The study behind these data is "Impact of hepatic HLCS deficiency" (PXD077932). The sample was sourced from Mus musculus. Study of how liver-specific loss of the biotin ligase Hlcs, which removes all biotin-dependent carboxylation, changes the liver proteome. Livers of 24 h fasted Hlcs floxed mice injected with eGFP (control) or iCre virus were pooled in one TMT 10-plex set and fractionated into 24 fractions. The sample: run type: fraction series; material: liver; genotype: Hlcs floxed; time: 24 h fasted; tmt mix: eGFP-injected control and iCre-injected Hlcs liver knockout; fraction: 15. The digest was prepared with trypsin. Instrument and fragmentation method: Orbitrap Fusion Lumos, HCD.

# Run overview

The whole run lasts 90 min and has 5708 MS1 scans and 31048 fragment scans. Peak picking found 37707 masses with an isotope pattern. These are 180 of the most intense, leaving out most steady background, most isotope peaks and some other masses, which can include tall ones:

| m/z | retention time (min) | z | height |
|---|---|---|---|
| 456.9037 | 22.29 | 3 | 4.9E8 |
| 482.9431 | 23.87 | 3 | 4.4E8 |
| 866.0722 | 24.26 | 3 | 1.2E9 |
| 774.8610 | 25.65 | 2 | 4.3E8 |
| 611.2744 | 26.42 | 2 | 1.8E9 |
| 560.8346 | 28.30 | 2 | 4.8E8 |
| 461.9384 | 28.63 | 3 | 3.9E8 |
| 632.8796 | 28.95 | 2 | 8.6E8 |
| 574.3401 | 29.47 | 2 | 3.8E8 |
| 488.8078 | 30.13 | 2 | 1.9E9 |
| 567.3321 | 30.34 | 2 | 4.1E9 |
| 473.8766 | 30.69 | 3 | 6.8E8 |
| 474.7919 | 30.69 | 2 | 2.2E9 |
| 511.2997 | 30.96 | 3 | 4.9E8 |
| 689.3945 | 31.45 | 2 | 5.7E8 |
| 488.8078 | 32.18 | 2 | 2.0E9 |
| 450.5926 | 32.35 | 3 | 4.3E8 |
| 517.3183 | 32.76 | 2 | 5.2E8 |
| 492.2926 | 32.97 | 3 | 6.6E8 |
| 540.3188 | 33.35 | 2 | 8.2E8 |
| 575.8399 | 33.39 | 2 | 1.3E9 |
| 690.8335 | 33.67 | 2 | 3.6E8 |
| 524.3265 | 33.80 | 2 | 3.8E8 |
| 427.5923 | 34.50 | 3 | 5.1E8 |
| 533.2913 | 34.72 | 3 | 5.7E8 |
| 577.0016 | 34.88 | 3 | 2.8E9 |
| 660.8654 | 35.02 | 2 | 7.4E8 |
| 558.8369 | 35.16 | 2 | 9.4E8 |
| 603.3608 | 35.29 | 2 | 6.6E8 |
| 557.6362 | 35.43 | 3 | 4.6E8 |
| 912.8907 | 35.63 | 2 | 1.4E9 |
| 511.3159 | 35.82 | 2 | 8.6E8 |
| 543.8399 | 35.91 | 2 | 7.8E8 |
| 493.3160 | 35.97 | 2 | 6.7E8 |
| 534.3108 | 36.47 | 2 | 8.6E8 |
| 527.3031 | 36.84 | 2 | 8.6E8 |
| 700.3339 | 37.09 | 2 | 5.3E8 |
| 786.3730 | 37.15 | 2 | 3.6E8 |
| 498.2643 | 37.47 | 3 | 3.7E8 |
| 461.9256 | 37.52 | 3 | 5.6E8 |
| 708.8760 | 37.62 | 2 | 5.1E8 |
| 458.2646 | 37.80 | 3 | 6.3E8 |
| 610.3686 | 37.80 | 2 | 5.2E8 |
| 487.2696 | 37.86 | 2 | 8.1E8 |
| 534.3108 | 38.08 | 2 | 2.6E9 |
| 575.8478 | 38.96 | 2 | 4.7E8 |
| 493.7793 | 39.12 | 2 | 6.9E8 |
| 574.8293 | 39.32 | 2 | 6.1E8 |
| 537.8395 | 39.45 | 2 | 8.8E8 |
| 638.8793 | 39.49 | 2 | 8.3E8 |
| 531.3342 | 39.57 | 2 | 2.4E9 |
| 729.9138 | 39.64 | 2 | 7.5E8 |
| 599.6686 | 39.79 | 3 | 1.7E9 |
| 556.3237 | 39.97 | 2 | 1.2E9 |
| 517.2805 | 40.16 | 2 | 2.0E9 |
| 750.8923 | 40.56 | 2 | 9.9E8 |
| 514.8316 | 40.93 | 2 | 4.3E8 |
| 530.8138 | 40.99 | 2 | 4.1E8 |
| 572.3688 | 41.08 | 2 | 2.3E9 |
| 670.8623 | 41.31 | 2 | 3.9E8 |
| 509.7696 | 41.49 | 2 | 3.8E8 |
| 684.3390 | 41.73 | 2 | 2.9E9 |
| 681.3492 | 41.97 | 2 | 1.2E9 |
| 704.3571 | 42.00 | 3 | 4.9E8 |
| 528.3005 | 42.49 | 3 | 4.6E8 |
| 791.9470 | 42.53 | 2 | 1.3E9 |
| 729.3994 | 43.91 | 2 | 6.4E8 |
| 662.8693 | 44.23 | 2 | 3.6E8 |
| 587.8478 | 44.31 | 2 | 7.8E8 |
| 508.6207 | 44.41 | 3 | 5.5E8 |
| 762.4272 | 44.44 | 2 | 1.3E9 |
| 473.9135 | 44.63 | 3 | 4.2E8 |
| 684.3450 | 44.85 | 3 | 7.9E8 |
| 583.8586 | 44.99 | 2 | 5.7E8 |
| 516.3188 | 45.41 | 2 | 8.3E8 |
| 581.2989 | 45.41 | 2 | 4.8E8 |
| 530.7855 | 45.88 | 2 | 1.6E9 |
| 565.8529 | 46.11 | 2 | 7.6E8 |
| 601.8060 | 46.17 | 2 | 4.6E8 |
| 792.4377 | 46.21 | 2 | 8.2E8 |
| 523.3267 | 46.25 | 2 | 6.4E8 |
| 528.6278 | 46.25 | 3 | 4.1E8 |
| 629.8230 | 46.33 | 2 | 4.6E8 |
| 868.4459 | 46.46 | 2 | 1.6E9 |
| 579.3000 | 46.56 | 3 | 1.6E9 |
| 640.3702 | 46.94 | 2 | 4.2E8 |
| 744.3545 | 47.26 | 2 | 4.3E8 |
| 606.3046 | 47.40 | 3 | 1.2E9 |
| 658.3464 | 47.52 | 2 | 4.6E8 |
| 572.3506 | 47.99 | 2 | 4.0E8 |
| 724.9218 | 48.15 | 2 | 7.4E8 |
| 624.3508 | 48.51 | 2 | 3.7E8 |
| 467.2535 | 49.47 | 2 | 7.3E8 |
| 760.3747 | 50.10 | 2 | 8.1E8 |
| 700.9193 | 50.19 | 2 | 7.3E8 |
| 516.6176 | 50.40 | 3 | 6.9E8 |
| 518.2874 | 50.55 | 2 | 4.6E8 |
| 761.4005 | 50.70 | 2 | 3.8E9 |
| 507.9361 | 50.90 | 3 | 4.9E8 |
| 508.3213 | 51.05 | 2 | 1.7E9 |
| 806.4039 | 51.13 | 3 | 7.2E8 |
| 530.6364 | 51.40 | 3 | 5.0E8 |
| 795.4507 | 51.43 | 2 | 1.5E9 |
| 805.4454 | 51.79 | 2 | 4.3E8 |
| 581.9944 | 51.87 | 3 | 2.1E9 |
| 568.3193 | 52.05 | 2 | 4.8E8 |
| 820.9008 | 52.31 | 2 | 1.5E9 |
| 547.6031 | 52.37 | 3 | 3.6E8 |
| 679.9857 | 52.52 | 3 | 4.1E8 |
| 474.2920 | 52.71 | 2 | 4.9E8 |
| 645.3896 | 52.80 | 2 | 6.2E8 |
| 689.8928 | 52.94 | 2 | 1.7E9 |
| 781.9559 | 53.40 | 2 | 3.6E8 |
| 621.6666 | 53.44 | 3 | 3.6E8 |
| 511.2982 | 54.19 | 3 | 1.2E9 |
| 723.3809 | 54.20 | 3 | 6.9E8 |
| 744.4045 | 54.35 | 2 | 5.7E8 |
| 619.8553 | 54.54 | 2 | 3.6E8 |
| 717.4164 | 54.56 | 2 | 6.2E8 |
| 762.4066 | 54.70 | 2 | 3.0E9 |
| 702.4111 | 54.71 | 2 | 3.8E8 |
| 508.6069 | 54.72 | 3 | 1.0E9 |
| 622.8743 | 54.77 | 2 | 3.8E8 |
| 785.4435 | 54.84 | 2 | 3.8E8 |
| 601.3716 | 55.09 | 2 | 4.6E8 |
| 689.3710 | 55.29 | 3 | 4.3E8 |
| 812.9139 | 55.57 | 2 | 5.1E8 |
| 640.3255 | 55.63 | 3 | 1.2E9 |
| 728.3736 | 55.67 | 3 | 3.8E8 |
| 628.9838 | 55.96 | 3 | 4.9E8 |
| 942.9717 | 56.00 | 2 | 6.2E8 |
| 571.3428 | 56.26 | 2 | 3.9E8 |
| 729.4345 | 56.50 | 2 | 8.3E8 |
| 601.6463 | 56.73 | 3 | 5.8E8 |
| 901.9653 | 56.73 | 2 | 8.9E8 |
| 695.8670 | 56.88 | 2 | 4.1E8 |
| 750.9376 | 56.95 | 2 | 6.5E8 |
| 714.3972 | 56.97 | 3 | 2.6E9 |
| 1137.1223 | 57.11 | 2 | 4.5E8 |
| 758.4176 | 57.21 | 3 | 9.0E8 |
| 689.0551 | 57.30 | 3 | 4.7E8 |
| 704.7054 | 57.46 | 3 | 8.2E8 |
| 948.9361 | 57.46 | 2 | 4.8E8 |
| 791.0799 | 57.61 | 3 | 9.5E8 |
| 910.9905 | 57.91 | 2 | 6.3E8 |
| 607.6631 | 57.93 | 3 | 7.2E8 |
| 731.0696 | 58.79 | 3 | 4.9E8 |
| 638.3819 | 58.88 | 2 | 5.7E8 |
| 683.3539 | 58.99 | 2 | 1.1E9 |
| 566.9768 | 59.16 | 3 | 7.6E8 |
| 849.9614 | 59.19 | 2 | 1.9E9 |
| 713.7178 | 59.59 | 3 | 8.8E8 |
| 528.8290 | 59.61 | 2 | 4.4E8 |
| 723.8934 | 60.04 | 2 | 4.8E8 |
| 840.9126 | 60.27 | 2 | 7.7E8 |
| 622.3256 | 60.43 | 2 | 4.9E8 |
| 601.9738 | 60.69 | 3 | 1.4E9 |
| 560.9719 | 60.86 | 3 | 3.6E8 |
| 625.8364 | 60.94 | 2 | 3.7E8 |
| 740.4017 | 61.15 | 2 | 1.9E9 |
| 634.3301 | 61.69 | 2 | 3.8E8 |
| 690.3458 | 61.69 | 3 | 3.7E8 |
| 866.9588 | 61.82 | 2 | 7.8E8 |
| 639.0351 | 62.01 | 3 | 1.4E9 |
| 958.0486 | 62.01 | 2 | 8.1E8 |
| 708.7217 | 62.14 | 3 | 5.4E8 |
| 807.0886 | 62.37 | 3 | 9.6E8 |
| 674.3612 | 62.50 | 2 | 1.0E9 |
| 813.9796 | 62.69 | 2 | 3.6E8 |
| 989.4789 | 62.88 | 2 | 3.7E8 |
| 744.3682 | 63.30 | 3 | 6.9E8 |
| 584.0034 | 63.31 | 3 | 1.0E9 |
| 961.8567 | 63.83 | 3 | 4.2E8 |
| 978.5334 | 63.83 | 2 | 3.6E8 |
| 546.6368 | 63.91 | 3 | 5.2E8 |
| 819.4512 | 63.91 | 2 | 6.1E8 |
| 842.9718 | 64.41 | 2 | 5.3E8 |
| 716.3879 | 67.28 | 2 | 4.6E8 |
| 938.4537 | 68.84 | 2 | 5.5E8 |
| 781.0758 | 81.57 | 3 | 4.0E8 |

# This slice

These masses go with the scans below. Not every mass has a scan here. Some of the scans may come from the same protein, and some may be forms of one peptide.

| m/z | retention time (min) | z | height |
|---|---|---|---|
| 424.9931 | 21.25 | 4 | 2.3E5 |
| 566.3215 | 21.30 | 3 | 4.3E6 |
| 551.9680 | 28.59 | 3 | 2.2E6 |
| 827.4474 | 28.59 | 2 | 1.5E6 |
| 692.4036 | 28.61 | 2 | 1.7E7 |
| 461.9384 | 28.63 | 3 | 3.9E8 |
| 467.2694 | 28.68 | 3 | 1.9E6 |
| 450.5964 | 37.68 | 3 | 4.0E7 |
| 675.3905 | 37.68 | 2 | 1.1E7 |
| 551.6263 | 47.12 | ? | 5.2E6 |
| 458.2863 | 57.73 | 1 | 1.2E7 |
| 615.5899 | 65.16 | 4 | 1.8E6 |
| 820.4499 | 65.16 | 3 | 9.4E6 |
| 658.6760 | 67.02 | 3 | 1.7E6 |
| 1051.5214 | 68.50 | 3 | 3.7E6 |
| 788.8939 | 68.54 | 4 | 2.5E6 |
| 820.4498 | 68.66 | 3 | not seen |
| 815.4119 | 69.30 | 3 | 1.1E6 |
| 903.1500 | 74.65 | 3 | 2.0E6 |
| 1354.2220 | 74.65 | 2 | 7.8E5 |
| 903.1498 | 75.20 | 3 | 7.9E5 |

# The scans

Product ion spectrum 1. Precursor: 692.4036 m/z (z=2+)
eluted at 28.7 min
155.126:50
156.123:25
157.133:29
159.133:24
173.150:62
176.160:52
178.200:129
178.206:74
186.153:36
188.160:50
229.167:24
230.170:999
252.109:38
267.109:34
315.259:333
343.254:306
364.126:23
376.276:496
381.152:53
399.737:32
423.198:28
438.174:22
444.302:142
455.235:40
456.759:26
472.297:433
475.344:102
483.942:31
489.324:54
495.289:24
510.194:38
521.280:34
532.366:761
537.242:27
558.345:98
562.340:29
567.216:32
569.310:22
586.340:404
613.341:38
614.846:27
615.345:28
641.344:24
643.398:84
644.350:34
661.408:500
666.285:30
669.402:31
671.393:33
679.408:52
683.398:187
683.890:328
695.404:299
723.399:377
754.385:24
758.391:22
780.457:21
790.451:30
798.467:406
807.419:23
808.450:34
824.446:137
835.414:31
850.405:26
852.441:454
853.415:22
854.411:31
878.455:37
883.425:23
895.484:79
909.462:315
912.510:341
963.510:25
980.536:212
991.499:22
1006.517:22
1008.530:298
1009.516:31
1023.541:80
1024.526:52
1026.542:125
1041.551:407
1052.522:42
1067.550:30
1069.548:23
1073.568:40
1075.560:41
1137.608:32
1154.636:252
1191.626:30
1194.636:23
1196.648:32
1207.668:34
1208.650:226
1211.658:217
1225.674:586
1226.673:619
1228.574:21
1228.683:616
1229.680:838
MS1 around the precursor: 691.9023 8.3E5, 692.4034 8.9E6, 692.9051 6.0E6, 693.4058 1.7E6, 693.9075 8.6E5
Best hit: [TMT6plex]-IENHEGVK[TMT6plex]
Probability: 99%
Protein: Pyruvate kinase PKLR (Pklr, P53657)
Peaks accounted for: {"cleaved tag": 230.170, "y3": 532.366, "y4": 661.408, "y1": 376.276, "b5": 852.441, "b2": 472.297, "y7": 1041.551, "y5": 798.467, "b3": 586.340, "b4": 723.399, "y6": 912.510, "a1": 315.259, "parent-NH3++": 683.890, "b6": 909.462, "b1": 343.254, "a4": 695.404, "b7": 1008.530, "a7": 980.536, "parent-H2O++": 683.398, "a2": 444.302, "a5": 824.446, "y2": 475.344, "a3": 558.345, "y4-H2O": 643.398, "y7-H2O": 1023.541, "y6-NH3": 895.484, "internal-ENH": 381.152, "y7-NH3": 1024.526, "b6++": 455.235, "internal-NH": 252.109, "internal-ENHE": 510.194, "y7++": 521.280, "internal-HE": 267.109, "y5++": 399.737, "b5-NH3": 835.414, "internal-HEGV": 423.198, "y6++": 456.759, "b3-NH3": 569.310, "b7-NH3": 991.499, "internal-NHEG": 438.174, "y5-H2O": 780.457}

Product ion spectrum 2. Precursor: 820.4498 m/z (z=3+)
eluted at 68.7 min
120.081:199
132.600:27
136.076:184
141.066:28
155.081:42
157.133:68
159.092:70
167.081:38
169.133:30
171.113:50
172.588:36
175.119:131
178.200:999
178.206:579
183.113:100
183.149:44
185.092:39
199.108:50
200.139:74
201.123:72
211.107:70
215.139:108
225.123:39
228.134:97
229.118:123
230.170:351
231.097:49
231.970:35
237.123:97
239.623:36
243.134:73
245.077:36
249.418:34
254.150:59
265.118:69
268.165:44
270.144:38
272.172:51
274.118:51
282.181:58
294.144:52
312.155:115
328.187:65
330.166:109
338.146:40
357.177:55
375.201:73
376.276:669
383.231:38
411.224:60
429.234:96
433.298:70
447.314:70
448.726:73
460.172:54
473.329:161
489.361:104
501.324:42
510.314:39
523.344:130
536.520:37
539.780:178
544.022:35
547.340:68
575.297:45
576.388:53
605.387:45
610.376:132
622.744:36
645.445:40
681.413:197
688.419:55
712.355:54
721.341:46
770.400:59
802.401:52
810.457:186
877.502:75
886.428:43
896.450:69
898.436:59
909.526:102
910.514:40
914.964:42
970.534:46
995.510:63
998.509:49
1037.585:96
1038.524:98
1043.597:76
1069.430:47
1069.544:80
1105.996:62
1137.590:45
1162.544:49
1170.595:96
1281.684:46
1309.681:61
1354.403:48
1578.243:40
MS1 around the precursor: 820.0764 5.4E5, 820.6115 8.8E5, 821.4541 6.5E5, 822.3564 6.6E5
Best hit: AAPLSRDPTEVTAIGAVEASFK[TMT6plex]
Probability: 90%
Protein: Pyruvate kinase PKLR (Pklr, P53657)
Peaks accounted for: {"y1": 376.276, "cleaved tag": 230.170, "immonium F": 120.081, "y4": 681.413, "y5": 810.457, "y3": 610.376, "y2": 523.344, "internal-TEV-H2O": 312.155, "internal-TEV": 330.166, "y6": 909.526, "b10": 1038.524, "internal-GAV": 228.134, "y8": 1037.585, "b13": 1309.681, "internal-APL": 282.181, "internal-GAVE": 357.177, "a13": 1281.684, "b11": 1137.590}

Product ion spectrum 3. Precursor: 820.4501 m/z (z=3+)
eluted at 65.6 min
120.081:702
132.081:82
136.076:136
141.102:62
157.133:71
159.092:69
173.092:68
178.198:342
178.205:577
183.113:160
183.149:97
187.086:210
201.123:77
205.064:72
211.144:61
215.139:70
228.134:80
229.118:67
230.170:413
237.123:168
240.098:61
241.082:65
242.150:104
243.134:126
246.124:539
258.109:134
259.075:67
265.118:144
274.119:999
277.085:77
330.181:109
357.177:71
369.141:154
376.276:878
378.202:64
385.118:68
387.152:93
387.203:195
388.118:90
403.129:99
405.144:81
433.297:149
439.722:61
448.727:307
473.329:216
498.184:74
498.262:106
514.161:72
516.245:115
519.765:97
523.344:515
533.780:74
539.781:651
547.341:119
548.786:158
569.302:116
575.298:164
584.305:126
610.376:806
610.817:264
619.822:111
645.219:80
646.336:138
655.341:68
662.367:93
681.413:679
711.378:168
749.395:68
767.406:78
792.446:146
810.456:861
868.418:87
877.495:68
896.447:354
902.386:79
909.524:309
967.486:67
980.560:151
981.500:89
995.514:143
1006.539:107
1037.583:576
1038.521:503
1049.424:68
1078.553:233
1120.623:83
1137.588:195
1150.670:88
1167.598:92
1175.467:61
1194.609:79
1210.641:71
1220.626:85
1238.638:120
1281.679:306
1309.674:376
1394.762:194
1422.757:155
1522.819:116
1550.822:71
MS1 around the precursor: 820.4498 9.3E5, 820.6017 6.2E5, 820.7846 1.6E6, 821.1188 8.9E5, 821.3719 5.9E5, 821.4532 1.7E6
The same precursor as scan 2, but 3 min earlier. The peaks in common include that scan's b13, y1, y2, y3, y4, y5, y6 and y8.
Best hit: AAPLSRDPTEVTAIGAVEASFK[TMT6plex]
Probability: 99%
Protein: Pyruvate kinase PKLR (Pklr, P53657)
Peaks accounted for: {"y1": 376.276, "y5": 810.456, "y3": 610.376, "immonium F": 120.081, "y4": 681.413, "y8": 1037.583, "y2": 523.344, "b10": 1038.521, "cleaved tag": 230.170, "b13": 1309.674, "y6": 909.524, "a13": 1281.679, "b12-H2O++": 610.817, "b11": 1137.588, "a14": 1394.762, "b7": 711.378, "internal-LS-H2O": 183.113, "b14": 1422.757, "y7": 980.560, "y5-H2O": 792.446, "b13-H2O++": 646.336, "b12": 1238.638, "a16": 1522.819, "b11++": 569.302, "b12++": 619.822, "internal-AIG": 242.150, "b10++": 519.765, "internal-PL-CO": 183.149, "y9": 1150.670, "b12-H2O": 1220.626, "internal-GAV": 228.134, "b16-NH3++": 767.406, "internal-LS": 201.123, "b16": 1550.822, "internal-GAVE": 357.177, "a12": 1210.641, "b13++": 655.341, "internal-TA": 173.092, "internal-EV": 229.118, "internal-PL": 211.144}

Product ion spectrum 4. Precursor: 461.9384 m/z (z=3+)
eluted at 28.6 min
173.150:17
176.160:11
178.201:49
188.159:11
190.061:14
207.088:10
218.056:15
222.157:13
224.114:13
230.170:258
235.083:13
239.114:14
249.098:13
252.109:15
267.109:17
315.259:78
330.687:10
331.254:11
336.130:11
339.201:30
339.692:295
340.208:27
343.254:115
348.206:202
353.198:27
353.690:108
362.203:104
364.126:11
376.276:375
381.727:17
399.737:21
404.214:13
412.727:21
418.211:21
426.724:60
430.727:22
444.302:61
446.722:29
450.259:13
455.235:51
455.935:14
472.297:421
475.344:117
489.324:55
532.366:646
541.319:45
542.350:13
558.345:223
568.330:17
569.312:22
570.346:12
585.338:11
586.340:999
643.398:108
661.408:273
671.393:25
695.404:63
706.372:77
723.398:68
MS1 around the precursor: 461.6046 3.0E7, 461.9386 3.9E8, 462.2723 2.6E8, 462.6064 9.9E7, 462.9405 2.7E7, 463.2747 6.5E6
Same neutral mass as scan 1, at another charge and at about the same time. Recurring here: scan 1's b3, b4, b6++, y1, y2, y3, y4 and y5++.
Best hit: [TMT6plex]-IENHEGVK[TMT6plex]
Probability: 99%
Protein: Pyruvate kinase PKLR (Pklr, P53657)
Peaks accounted for: {"b3": 586.340, "y3": 532.366, "b2": 472.297, "y1": 376.276, "y4": 661.408, "cleaved tag": 230.170, "a3": 558.345, "y2": 475.344, "b1": 343.254, "y4-H2O": 643.398, "b4-NH3++": 353.690, "b4++": 362.203, "a1": 315.259, "b4-NH3": 706.372, "b4": 723.398, "a4": 695.404, "a2": 444.302, "b5++": 426.724, "b6++": 455.235, "b6-NH3++": 446.722, "b4-H2O++": 353.198, "b3-NH3": 569.312, "b5-NH3++": 418.211, "y5++": 399.737, "internal-HE": 267.109, "b3-H2O": 568.330, "internal-NH": 252.109, "parent-H2O+++": 455.935, "internal-HE-CO": 239.114, "internal-NH-CO": 224.114, "internal-HE-H2O": 249.098}

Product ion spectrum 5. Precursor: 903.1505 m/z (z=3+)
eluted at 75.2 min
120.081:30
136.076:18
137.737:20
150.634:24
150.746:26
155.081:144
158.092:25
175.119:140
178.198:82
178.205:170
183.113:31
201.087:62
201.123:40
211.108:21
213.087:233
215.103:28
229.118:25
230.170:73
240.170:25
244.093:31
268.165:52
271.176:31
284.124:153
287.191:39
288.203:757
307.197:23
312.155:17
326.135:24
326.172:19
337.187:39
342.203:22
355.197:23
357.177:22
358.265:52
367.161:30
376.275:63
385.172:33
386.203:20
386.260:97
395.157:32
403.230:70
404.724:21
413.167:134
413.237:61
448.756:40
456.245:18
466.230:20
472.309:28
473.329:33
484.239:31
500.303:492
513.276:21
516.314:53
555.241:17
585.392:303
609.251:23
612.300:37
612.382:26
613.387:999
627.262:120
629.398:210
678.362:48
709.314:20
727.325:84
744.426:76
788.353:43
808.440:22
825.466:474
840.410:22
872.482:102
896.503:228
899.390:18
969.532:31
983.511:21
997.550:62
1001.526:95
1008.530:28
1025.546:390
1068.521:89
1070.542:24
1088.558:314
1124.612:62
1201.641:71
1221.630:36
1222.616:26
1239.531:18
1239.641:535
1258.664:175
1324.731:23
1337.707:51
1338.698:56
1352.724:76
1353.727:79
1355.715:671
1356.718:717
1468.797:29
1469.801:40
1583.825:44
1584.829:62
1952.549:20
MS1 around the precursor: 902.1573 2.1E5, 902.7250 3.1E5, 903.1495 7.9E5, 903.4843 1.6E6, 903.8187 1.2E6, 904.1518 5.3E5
Best hit: [TMT6plex]-GVNLPN[Deamidated]AEVDLPGLSEQDLLDLR
Probability: 98%
Protein: Pyruvate kinase PKLR (Pklr, P53657)
Peaks accounted for: {"b4": 613.387, "y2": 288.203, "y12 iso1": 1356.718, "y12": 1355.715, "b10": 1239.641, "b3": 500.303, "b6": 825.466, "b8": 1025.546, "y9": 1088.558, "a4": 585.392, "internal-PN[Deamidated]": 213.087, "b7": 896.503, "y5": 629.398, "y11": 1258.664, "internal-PN[Deamidated]A": 284.124, "internal-PG": 155.081, "y1": 175.119, "internal-PN[Deamidated]AE": 413.167, "internal-PN[Deamidated]AEVD": 627.262, "y7": 872.482, "b2": 386.260, "y8": 1001.526, "b11 iso1": 1353.727, "b11": 1352.724, "y6": 744.426, "cleaved tag": 230.170, "y10": 1201.641, "y3": 403.230, "y14 iso1": 1584.829, "a8": 997.550, "b9": 1124.612, "internal-AE": 201.087, "y12-NH3": 1338.698, "y4": 516.314, "internal-LPG": 268.165, "a2": 358.265, "y12-H2O": 1337.707, "y12++": 678.362, "y14": 1583.825, "internal-LS": 201.123, "y13 iso1": 1469.801, "b1": 287.191, "internal-PGLSEQ": 612.300, "b10-H2O": 1221.630, "y2-NH3": 271.176, "internal-PGLSE": 484.239, "internal-LS-H2O": 183.113, "internal-QD": 244.093, "y13": 1468.797, "internal-VD": 215.103, "a3": 472.309, "b10-NH3": 1222.616, "internal-EV": 229.118, "y1-NH3": 158.092, "y9-H2O": 1070.542, "a11": 1324.731, "internal-PGLS": 355.197, "b6-NH3": 808.440, "internal-QDL": 357.177, "internal-DLL": 342.203, "internal-EV-H2O": 211.108, "y8-H2O": 983.511, "y3-NH3": 386.203, "internal-LPN[Deamidated]": 326.172}

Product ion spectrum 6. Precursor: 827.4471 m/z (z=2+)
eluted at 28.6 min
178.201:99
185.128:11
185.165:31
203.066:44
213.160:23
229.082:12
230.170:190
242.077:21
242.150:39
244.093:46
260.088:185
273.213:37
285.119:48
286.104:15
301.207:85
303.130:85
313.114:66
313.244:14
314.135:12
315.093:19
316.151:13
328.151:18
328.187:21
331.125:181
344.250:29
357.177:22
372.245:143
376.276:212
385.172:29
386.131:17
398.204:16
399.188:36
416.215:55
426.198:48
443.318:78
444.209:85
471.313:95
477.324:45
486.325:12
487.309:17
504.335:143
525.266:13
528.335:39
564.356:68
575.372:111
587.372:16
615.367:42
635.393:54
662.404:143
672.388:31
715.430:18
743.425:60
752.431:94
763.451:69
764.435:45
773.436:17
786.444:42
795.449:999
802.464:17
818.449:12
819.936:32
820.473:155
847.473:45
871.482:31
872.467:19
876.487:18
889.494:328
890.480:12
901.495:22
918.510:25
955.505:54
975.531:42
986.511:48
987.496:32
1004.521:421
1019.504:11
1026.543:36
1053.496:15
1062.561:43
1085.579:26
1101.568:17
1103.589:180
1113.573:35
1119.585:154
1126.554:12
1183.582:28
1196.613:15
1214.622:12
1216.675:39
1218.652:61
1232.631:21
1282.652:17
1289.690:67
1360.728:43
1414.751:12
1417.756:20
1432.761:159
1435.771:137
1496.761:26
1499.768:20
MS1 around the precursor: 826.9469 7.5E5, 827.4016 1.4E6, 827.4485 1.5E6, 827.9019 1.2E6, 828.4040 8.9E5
Best hit: [TMT6plex]-AAVGSGAM[Oxidation]EASTK[TMT6plex]
Probability: 99%
Protein: TLC domain-containing protein 4 (Tlcd4, Q8CGF5)
Peaks accounted for: {"parent-CH4SO++": 795.449, "y1": 376.276, "cleaved tag": 230.170, "y10-CH4SO": 1119.585, "b2": 372.245, "b3": 471.313, "b1": 301.207, "a3": 443.318, "y3": 564.356, "y12-CH4SO": 1289.690, "y11-CH4SO": 1218.652, "b7": 743.425, "b9-CH4SO": 955.505, "y4": 635.393, "y2": 477.324, "y5": 764.435, "y6-CH4SO": 847.473, "y9-CH4SO": 1062.561, "y8-CH4SO": 975.531, "b5": 615.367, "b4": 528.335, "a1": 273.213, "b10-CH4SO": 1026.543, "b11-CH4SO": 1113.573, "b6": 672.388, "a2": 344.250, "y10": 1183.582, "y7-CH4SO": 918.510, "a7": 715.430, "y11": 1282.652, "a5": 587.372, "y9": 1126.554, "b12-CH4SO": 1214.622, "parent-H2O++": 818.449, "b9": 1019.504}

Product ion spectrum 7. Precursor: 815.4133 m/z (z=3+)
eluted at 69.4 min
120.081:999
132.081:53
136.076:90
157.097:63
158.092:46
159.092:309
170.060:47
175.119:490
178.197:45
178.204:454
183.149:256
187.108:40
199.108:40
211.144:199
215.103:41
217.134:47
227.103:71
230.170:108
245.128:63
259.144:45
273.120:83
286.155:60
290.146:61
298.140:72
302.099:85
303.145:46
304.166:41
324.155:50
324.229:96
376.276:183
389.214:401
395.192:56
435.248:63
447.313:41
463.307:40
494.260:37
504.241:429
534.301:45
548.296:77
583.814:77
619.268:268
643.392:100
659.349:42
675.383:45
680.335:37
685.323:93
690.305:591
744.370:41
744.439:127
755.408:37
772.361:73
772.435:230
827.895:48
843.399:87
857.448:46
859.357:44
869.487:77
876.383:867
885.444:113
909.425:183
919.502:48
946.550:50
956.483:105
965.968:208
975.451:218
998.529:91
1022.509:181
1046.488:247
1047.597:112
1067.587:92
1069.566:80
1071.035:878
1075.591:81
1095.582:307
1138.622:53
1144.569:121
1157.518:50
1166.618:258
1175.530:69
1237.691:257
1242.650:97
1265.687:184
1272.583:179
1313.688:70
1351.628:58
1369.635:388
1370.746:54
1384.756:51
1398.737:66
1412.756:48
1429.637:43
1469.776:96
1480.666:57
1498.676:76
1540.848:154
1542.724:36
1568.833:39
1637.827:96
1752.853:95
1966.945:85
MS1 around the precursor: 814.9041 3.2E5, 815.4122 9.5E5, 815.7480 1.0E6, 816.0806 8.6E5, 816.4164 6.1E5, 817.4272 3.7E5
Best hit: GVFPLLYREPPEAVWADDVDR
Probability: 99%
Protein: Pyruvate kinase PKLR (Pklr, P53657)
Peaks accounted for: {"immonium F": 120.081, "y18++": 1071.035, "y7": 876.383, "y6": 690.305, "y1": 175.119, "y4": 504.241, "y3": 389.214, "y12": 1369.635, "immonium W": 159.092, "y5": 619.268, "internal-PL-CO": 183.149, "y9": 1046.488, "b7-H2O": 772.435, "y8": 975.451, "y16++": 965.968, "internal-PL": 211.144, "y15++": 909.425, "y17++": 1022.509, "y11": 1272.583, "a14": 1540.848, "y19++": 1144.569, "a9": 1047.597, "internal-PLLYR": 643.392, "internal-PLL": 324.229, "b13": 1469.776, "y12++": 685.323, "immonium Y": 136.076, "internal-ADD": 302.099, "y2-NH3": 273.120, "b9": 1075.591, "y13": 1498.676, "internal-PEA": 298.140, "internal-EP": 227.103, "y10": 1175.530, "b12": 1398.737, "b2": 157.097, "internal-FP": 245.128, "y2": 290.146, "b3-H2O": 286.155, "y12-H2O": 1351.628, "y13-H2O": 1480.666, "internal-PPEA": 395.192, "a12": 1370.746, "internal-EPP": 324.155, "b8": 946.550, "y10-H2O": 1157.518, "y14++": 827.895, "internal-FP-CO": 217.134, "y1-NH3": 158.092, "y7-NH3": 859.357, "internal-DV": 215.103, "b3": 304.166, "internal-EP-CO": 199.108, "internal-DV-CO": 187.108, "b14": 1568.833, "internal-PPEAV": 494.260, "internal-PPEAVW": 680.335}

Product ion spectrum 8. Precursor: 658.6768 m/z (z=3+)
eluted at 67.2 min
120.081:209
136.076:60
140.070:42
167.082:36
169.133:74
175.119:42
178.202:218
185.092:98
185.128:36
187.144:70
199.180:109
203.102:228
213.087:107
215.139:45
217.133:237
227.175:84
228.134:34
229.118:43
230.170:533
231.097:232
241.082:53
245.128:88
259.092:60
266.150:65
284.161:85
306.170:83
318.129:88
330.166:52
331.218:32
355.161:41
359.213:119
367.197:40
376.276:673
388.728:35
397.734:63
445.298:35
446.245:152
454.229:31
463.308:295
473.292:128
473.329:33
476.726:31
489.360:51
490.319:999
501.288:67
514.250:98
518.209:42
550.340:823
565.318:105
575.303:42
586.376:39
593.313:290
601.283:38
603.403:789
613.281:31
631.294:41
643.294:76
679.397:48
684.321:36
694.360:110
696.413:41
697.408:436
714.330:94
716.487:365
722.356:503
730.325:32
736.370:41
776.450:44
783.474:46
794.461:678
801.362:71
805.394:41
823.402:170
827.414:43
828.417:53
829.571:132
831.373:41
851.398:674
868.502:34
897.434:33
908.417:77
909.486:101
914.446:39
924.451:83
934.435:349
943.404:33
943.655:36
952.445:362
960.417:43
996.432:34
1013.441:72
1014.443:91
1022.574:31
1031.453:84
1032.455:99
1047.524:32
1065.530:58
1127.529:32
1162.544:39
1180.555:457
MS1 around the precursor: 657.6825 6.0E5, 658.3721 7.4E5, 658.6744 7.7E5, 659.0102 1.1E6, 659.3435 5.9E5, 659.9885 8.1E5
Best hit: [TMT6plex]-ESFEETLDPFSSK[TMT6plex]
Probability: 99%
Protein: Coagulation factor XIII A chain (F13a1, Q8BH61)
Peaks accounted for: {"y3": 550.340, "y5": 794.461, "b5": 851.398, "y1": 376.276, "cleaved tag": 230.170, "b4": 722.356, "b8": 1180.555, "y4": 697.408, "b6": 952.445, "b6-H2O": 934.435, "y2": 463.308, "b3": 593.313, "internal-PF-CO": 217.133, "internal-ET": 231.097, "internal-ET-CO": 203.102, "immonium F": 120.081, "a5": 823.402, "b2": 446.245, "b1": 359.213, "a4": 694.360, "internal-DP": 213.087, "a3": 565.318, "y6": 909.486, "internal-DP-CO": 185.092, "internal-PF": 245.128, "a6": 924.451, "internal-TL-CO": 187.144, "y5++": 397.734, "internal-EE": 259.092, "b7": 1065.530, "internal-EE-H2O": 241.082, "internal-TLD": 330.166, "y4-H2O": 679.397, "internal-TL": 215.139, "y5-H2O": 776.450, "internal-LD": 229.118, "b3-H2O": 575.303, "b8-H2O": 1162.544, "y2-H2O": 445.298, "y5-H2O++": 388.728, "a1": 331.218, "b7-H2O": 1047.524, "y7": 1022.574}

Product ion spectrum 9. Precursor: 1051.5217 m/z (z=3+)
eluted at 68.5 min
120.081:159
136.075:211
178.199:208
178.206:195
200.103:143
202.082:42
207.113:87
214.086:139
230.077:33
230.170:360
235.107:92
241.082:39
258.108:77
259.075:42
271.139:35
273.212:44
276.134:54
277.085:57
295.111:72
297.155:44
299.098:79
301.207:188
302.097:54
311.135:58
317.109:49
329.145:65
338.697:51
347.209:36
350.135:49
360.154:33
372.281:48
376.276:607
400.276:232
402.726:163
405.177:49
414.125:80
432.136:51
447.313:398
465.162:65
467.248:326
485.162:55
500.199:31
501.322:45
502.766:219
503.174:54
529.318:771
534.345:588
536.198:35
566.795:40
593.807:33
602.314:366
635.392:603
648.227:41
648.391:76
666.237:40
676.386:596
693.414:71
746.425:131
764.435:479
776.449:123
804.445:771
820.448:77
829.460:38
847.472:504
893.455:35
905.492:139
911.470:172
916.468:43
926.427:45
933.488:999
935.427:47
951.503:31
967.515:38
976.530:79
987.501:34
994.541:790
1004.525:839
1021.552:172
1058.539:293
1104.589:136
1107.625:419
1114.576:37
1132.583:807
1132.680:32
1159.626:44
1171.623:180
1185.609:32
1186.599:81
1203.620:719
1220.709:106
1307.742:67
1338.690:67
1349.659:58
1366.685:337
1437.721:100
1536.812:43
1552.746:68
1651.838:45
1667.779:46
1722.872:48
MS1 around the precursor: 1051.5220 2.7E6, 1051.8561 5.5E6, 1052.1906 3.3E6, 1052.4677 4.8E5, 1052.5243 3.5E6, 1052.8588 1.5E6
Best hit: [TMT6plex]-AVEFQEAQAYADDNSLLFM[Oxidation]ETSAK[TMT6plex]
Probability: 99%
Protein: Ras-related protein Rab-5C (Rab5c, P35278)
Peaks accounted for: {"b6": 933.488, "b7": 1004.525, "b8": 1132.583, "y7-CH4SO": 994.541, "b3": 529.318, "b5": 804.445, "b9": 1203.620, "y1": 376.276, "y4": 635.392, "b4": 676.386, "y3": 534.345, "y6-CH4SO": 847.472, "y5": 764.435, "y8-CH4SO": 1107.625, "y2": 447.313, "cleaved tag": 230.170, "b10": 1366.685, "y7": 1058.539, "b2": 400.276, "immonium Y": 136.075, "b1": 301.207, "y8": 1171.623, "y6": 911.470, "immonium F": 120.081, "internal-AQ": 200.103, "a6": 905.492, "a8": 1104.589, "y5-H2O": 746.425, "a5": 776.449, "y9-CH4SO": 1220.709, "b11": 1437.721, "internal-AY": 235.107, "internal-AY-CO": 207.113, "b9-NH3": 1186.599, "internal-DNS-H2O": 299.098, "a7": 976.530, "internal-QE": 258.108, "a4": 648.391, "internal-FM[Oxidation]": 295.111, "b12": 1552.746, "a10": 1338.690, "y10-CH4SO": 1307.742, "internal-QEA": 329.145, "internal-YADD": 465.162, "internal-QEA-H2O": 311.135, "b10-NH3": 1349.659, "internal-M[Oxidation]E": 277.085, "internal-FQ": 276.134, "internal-ADD": 302.097, "internal-DDNS": 432.136, "internal-EFQ": 405.177, "internal-YAD": 350.135, "internal-DNS": 317.109, "a2": 372.281, "y14-CH4SO": 1722.872, "b13": 1667.779, "a3": 501.322, "y13-CH4SO": 1651.838, "a1": 273.212, "y12-CH4SO": 1536.812, "b6-NH3": 916.468, "internal-NS": 202.082, "internal-M[Oxidation]E-H2O": 259.075, "b8-H2O": 1114.576, "internal-AQA": 271.139, "y6-H2O": 893.455, "b7-NH3": 987.501, "internal-DN": 230.077, "b9-H2O": 1185.609}

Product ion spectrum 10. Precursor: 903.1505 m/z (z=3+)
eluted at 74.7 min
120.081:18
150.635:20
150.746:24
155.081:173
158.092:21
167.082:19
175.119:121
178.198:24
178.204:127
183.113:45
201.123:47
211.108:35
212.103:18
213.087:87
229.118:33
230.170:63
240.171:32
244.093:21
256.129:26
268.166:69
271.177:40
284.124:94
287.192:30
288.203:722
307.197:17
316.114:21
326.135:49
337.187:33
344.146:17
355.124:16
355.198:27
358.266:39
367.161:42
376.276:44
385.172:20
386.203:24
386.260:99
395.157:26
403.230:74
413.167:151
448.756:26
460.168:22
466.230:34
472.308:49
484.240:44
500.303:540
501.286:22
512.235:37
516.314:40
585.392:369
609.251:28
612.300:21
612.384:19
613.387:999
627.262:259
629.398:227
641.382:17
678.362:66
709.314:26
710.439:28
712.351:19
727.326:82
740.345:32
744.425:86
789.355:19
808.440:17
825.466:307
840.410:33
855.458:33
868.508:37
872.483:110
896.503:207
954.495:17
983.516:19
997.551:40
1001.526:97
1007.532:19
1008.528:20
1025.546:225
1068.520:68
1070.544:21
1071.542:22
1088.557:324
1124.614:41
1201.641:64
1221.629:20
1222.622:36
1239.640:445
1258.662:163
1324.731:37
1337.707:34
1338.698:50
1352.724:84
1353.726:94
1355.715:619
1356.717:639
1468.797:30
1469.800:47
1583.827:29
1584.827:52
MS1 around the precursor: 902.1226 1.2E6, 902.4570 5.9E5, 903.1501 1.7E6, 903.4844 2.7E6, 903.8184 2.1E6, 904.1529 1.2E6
Same precursor as scan 5. Shared peaks include that scan's y8, y9, y10, y11, y12, y12++, y13 and y14.
Best hit: [TMT6plex]-GVNLPN[Deamidated]AEVDLPGLSEQDLLDLR
Probability: 99%
Protein: Pyruvate kinase PKLR (Pklr, P53657)
Peaks accounted for: {"b4": 613.387, "y2": 288.203, "y12 iso1": 1356.717, "y12": 1355.715, "b3": 500.303, "b10": 1239.640, "a4": 585.392, "y9": 1088.557, "b6": 825.466, "internal-PN[Deamidated]AEVD": 627.262, "y5": 629.398, "b8": 1025.546, "b7": 896.503, "internal-PG": 155.081, "y11": 1258.662, "internal-PN[Deamidated]AE": 413.167, "y1": 175.119, "y7": 872.483, "b2": 386.260, "y8": 1001.526, "internal-PN[Deamidated]A": 284.124, "b11 iso1": 1353.726, "internal-PN[Deamidated]": 213.087, "y6": 744.425, "b11": 1352.724, "y3": 403.230, "internal-LPG": 268.166, "y12++": 678.362, "y10": 1201.641, "cleaved tag": 230.170, "y14 iso1": 1584.827, "y12-NH3": 1338.698, "internal-EVD-H2O": 326.135, "a3": 472.308, "internal-LS": 201.123, "y13 iso1": 1469.800, "internal-LS-H2O": 183.113, "internal-PGLSE": 484.240, "b9": 1124.614, "y2-NH3": 271.177, "a8": 997.551, "y4": 516.314, "a2": 358.266, "a11": 1324.731, "internal-PN[Deamidated]AEV": 512.235, "a7": 868.508, "b10-NH3": 1222.622, "internal-EV-H2O": 211.108, "y12-H2O": 1337.707, "y7-NH3": 855.458, "internal-EV": 229.118, "b1": 287.192, "y13": 1468.797, "y14": 1583.827, "b5": 710.439, "internal-PGLS": 355.198, "y3-NH3": 386.203, "internal-SEQD": 460.168, "y9-H2O iso1": 1071.542, "internal-PGLSEQ": 612.300, "internal-QD": 244.093, "internal-N[Deamidated]AE": 316.114, "y1-NH3": 158.092, "y9-H2O": 1070.544, "b10-H2O": 1221.629, "b8-NH3": 1008.528, "b8-H2O": 1007.532, "y8-H2O": 983.516, "b6-NH3": 808.440, "internal-EVD": 344.146}

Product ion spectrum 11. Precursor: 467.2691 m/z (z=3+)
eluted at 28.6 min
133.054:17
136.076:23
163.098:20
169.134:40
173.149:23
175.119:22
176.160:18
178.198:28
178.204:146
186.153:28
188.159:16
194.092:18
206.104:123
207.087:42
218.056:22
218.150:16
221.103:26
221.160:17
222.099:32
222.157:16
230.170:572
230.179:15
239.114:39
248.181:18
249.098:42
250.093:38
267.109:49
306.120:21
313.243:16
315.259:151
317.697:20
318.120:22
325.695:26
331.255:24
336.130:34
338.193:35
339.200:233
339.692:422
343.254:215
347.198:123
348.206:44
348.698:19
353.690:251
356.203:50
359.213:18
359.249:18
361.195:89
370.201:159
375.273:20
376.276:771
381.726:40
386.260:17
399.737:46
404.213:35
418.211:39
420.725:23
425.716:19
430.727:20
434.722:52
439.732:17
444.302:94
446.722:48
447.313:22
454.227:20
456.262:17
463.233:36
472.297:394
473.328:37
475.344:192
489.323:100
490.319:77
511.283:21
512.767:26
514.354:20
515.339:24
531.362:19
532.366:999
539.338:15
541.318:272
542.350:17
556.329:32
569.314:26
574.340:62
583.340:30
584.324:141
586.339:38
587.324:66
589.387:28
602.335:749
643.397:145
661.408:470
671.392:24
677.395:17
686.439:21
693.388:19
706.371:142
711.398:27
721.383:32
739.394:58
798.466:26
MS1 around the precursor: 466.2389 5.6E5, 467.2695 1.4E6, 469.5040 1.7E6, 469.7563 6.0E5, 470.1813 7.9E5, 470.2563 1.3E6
Best hit: no confident match

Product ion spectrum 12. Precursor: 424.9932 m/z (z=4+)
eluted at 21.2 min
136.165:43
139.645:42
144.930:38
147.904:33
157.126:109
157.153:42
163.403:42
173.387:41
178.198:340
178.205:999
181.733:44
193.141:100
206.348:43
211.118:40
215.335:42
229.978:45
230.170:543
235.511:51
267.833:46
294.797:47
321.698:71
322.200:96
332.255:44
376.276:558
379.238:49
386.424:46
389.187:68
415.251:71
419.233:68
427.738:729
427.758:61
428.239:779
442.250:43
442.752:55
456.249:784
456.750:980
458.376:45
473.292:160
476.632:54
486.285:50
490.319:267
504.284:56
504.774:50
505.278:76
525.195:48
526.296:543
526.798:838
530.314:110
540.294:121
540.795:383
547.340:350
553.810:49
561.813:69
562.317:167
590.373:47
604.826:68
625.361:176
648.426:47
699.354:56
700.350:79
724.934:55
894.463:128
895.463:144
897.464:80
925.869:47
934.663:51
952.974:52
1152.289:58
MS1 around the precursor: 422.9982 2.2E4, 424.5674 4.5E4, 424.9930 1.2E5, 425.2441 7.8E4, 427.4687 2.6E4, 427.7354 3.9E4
Best hit: [TMT6plex]-GGAARPN[Deamidated]GPAAGNK[TMT6plex]
Probability: 95%
Protein: Ras-related protein Rab-5C (Rab5c, P35278)
Peaks accounted for: {"b8++": 456.249, "y11+++": 428.239, "b7++": 427.738, "y1": 376.276, "cleaved tag": 230.170, "y3": 547.340, "y2": 490.319, "b5-NH3": 625.361, "y2-NH3": 473.292, "b8-NH3 iso1": 895.463, "b8-NH3": 894.463, "b10++": 540.294, "y3-NH3": 530.314, "b3": 415.251, "b5++": 321.698, "b9++": 504.774, "b4": 486.285}

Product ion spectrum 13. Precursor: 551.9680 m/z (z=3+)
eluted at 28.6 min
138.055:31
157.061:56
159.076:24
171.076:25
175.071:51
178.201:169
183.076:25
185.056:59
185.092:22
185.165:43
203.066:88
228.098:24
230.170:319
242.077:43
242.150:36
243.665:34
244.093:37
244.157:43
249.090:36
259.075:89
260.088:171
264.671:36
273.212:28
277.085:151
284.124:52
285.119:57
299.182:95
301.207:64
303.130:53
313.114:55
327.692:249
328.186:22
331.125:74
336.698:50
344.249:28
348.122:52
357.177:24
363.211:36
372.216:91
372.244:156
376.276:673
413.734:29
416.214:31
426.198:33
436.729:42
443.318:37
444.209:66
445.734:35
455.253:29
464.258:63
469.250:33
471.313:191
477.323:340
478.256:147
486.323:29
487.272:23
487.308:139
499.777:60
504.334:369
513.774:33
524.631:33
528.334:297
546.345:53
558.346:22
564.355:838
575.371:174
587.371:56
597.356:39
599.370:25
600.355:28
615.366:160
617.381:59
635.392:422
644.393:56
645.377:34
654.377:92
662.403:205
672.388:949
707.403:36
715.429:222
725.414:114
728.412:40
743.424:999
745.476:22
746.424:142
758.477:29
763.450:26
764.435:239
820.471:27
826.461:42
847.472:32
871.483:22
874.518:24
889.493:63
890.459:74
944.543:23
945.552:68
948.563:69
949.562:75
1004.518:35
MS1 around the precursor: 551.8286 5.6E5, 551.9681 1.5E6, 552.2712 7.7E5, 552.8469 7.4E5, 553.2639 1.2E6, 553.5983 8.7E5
Same neutral mass as scan 6, in a different charge state and at about the same time. Shared peaks include scan 6's b5, b6, b7, y1, y2, y3, y4 and y5.
Best hit: [TMT6plex]-AAVGSGAM[Oxidation]EASTK[TMT6plex]
Probability: 99%
Protein: TLC domain-containing protein 4 (Tlcd4, Q8CGF5)
Peaks accounted for: {"b7": 743.424, "b6": 672.388, "y3": 564.355, "y1": 376.276, "y4": 635.392, "y2": 477.323, "cleaved tag": 230.170, "b4": 528.334, "y5": 764.435, "a7": 715.429, "b3": 471.313, "b5": 615.366, "b2": 372.244, "internal-M[Oxidation]E": 277.085, "y5-H2O": 746.424, "b7-H2O": 725.414, "b6-H2O": 654.377, "internal-M[Oxidation]E-H2O": 259.075, "b8": 890.459, "b1": 301.207, "y4-H2O": 617.381, "a5": 587.371, "a6": 644.393, "y3-H2O": 546.345, "internal-AM[Oxidation]E": 348.122, "b8-CH4SO": 826.461, "b5-H2O": 597.356, "a3": 443.318, "internal-M[Oxidation]E-CO": 249.090, "y6-CH4SO": 847.472, "a1": 273.212, "a2": 344.249, "internal-AS": 159.076}

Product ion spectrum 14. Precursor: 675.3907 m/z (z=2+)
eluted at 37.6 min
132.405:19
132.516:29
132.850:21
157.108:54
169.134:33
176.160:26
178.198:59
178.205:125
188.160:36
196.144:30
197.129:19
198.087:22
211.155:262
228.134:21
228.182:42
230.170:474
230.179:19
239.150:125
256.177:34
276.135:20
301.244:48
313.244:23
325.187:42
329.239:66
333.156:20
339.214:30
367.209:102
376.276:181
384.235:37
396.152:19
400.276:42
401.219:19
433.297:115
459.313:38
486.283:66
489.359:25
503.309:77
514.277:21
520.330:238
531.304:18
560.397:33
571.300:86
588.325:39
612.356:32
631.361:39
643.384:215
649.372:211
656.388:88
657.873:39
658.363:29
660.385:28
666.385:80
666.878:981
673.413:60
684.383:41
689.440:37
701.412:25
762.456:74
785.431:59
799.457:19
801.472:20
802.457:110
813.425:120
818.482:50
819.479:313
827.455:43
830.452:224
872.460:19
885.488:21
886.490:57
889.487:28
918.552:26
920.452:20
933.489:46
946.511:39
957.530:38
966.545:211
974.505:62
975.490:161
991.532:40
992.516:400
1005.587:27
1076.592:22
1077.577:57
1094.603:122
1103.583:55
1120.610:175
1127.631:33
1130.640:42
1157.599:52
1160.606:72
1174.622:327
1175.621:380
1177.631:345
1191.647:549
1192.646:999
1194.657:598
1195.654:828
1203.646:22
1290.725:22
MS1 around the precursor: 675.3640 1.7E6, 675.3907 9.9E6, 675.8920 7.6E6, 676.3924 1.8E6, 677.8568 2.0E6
Best hit: RVQFGIESGK[TMT6plex]
Probability: 99%
Protein: Pyruvate kinase PKLR (Pklr, P53657)
Peaks accounted for: {"parent-NH3++": 666.878, "cleaved tag": 230.170, "y6": 819.479, "y3": 520.330, "b7": 830.452, "y4": 649.372, "y7": 966.545, "y1": 376.276, "b2-NH3": 239.150, "y8": 1094.603, "b7-NH3": 813.425, "y2": 433.297, "y6-NH3": 802.457, "b3-NH3": 367.209, "b5-NH3": 571.300, "parent-H2O++": 666.385, "a4": 503.309, "y5": 762.456, "b9": 974.505, "a6": 673.413, "y8-NH3": 1077.577, "a2": 228.182, "b6-NH3": 684.383, "b5": 588.325, "a9": 946.511, "y4-H2O": 631.361, "b3": 384.235, "b2": 256.177, "b6": 701.412, "y8-H2O": 1076.592, "b4-NH3": 514.277, "internal-QFG": 333.156, "y6-H2O": 801.472, "b4": 531.304}

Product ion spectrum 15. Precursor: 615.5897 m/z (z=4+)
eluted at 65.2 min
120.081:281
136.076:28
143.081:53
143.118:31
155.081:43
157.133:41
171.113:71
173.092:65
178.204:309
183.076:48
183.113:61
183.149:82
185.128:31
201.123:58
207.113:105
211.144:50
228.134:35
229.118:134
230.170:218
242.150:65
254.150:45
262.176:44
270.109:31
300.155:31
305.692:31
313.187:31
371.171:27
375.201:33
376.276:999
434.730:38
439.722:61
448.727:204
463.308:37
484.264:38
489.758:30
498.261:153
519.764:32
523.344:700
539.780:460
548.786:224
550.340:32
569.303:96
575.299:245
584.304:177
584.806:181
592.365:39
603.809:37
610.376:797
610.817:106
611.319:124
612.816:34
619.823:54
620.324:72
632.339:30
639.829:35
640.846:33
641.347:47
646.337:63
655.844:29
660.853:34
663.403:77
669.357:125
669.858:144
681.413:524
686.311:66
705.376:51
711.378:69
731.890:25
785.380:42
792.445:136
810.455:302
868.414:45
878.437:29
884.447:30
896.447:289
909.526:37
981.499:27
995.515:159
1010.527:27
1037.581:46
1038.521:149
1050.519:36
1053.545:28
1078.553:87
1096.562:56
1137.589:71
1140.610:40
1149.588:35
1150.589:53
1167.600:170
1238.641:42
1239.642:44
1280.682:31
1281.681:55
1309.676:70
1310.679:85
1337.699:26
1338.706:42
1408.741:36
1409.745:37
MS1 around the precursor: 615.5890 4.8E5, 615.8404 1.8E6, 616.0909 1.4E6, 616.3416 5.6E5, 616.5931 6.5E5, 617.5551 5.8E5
The same neutral mass as scan 3, at another charge and at about the same time. Shared peaks include scan 3's b13, y1, y2, y3, y4, y5, y6 and y8.
Best hit: AAPLSRDPTEVTAIGAVEASFK[TMT6plex]
Probability: 99%
Protein: Pyruvate kinase PKLR (Pklr, P53657)
Peaks accounted for: {"y1": 376.276, "y3": 610.376, "y2": 523.344, "y4": 681.413, "y5": 810.455, "immonium F": 120.081, "cleaved tag": 230.170, "b10": 1038.521, "y5-H2O": 792.445, "internal-EV": 229.118, "b12-H2O++ iso1": 611.319, "b12-H2O++": 610.817, "b11++": 569.303, "b13 iso1": 1310.679, "internal-PL-CO": 183.149, "y4-H2O": 663.403, "b12++ iso1": 620.324, "b11": 1137.589, "internal-IG": 171.113, "b13": 1309.676, "b7": 711.378, "internal-AIG": 242.150, "internal-TA": 173.092, "b13-H2O++": 646.337, "internal-LS-H2O": 183.113, "internal-LS": 201.123, "a13": 1281.681, "b12++": 619.823, "b2": 143.081, "internal-PL": 211.144, "y8": 1037.581, "b12 iso1": 1239.642, "y2++": 262.176, "internal-TA-H2O": 155.081, "b12": 1238.641, "internal-AI-CO": 157.133, "y3-H2O": 592.365, "y6": 909.526, "internal-GAV": 228.134, "b10++": 519.764, "internal-AIGA": 313.187, "y3++": 305.692, "internal-AVE": 300.155, "internal-IG-CO": 143.118, "internal-AI": 185.128, "a10": 1010.527}

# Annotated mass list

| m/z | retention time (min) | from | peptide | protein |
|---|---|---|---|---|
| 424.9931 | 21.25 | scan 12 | [TMT6plex]-GGAARPN[Deamidated]GPAAGNK[TMT6plex] | Rab5c |
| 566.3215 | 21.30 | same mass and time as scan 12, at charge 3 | [TMT6plex]-GGAARPN[Deamidated]GPAAGNK[TMT6plex] | Rab5c |
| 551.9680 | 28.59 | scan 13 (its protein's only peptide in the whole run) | [TMT6plex]-AAVGSGAM[Oxidation]EASTK[TMT6plex] | Tlcd4 (rests on one peptide) |
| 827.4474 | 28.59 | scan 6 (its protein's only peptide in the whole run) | [TMT6plex]-AAVGSGAM[Oxidation]EASTK[TMT6plex] | Tlcd4 (rests on one peptide) |
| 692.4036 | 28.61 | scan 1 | [TMT6plex]-IENHEGVK[TMT6plex] | Pklr |
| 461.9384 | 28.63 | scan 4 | [TMT6plex]-IENHEGVK[TMT6plex] | Pklr |
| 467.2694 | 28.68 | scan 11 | unlabelled | - |
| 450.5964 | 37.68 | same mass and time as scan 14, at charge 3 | RVQFGIESGK[TMT6plex] | Pklr |
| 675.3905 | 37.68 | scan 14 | RVQFGIESGK[TMT6plex] | Pklr |
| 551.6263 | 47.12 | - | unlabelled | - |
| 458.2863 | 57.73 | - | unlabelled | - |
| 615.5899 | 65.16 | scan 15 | AAPLSRDPTEVTAIGAVEASFK[TMT6plex] | Pklr |
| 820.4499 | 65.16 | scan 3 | AAPLSRDPTEVTAIGAVEASFK[TMT6plex] | Pklr |
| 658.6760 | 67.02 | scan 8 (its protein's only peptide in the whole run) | [TMT6plex]-ESFEETLDPFSSK[TMT6plex] | F13a1 (rests on one peptide) |
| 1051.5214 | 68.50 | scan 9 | [TMT6plex]-AVEFQEAQAYADDNSLLFM[Oxidation]ETSAK[TMT6plex] | Rab5c |
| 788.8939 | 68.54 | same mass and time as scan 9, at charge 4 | [TMT6plex]-AVEFQEAQAYADDNSLLFM[Oxidation]ETSAK[TMT6plex] | Rab5c |
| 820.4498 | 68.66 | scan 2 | AAPLSRDPTEVTAIGAVEASFK[TMT6plex] | Pklr |
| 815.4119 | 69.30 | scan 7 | GVFPLLYREPPEAVWADDVDR | Pklr |
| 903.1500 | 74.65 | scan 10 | [TMT6plex]-GVNLPN[Deamidated]AEVDLPGLSEQDLLDLR | Pklr |
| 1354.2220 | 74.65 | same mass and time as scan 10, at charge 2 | [TMT6plex]-GVNLPN[Deamidated]AEVDLPGLSEQDLLDLR | Pklr |
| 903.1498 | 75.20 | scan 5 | [TMT6plex]-GVNLPN[Deamidated]AEVDLPGLSEQDLLDLR | Pklr |

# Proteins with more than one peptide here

- Scans 1, 2, 3, 4, 5, 7, 10, 14 and 15: 5 peptides of Pyruvate kinase PKLR (Pklr, P53657). These scans cover residues 251-273, 314-321, 444-465 and 511-541 of its 574 residues.
- Scans 9 and 12: 2 peptides of Ras-related protein Rab-5C (Rab5c, P35278). These scans cover residues 5-18 and 143-166 of its 216 residues.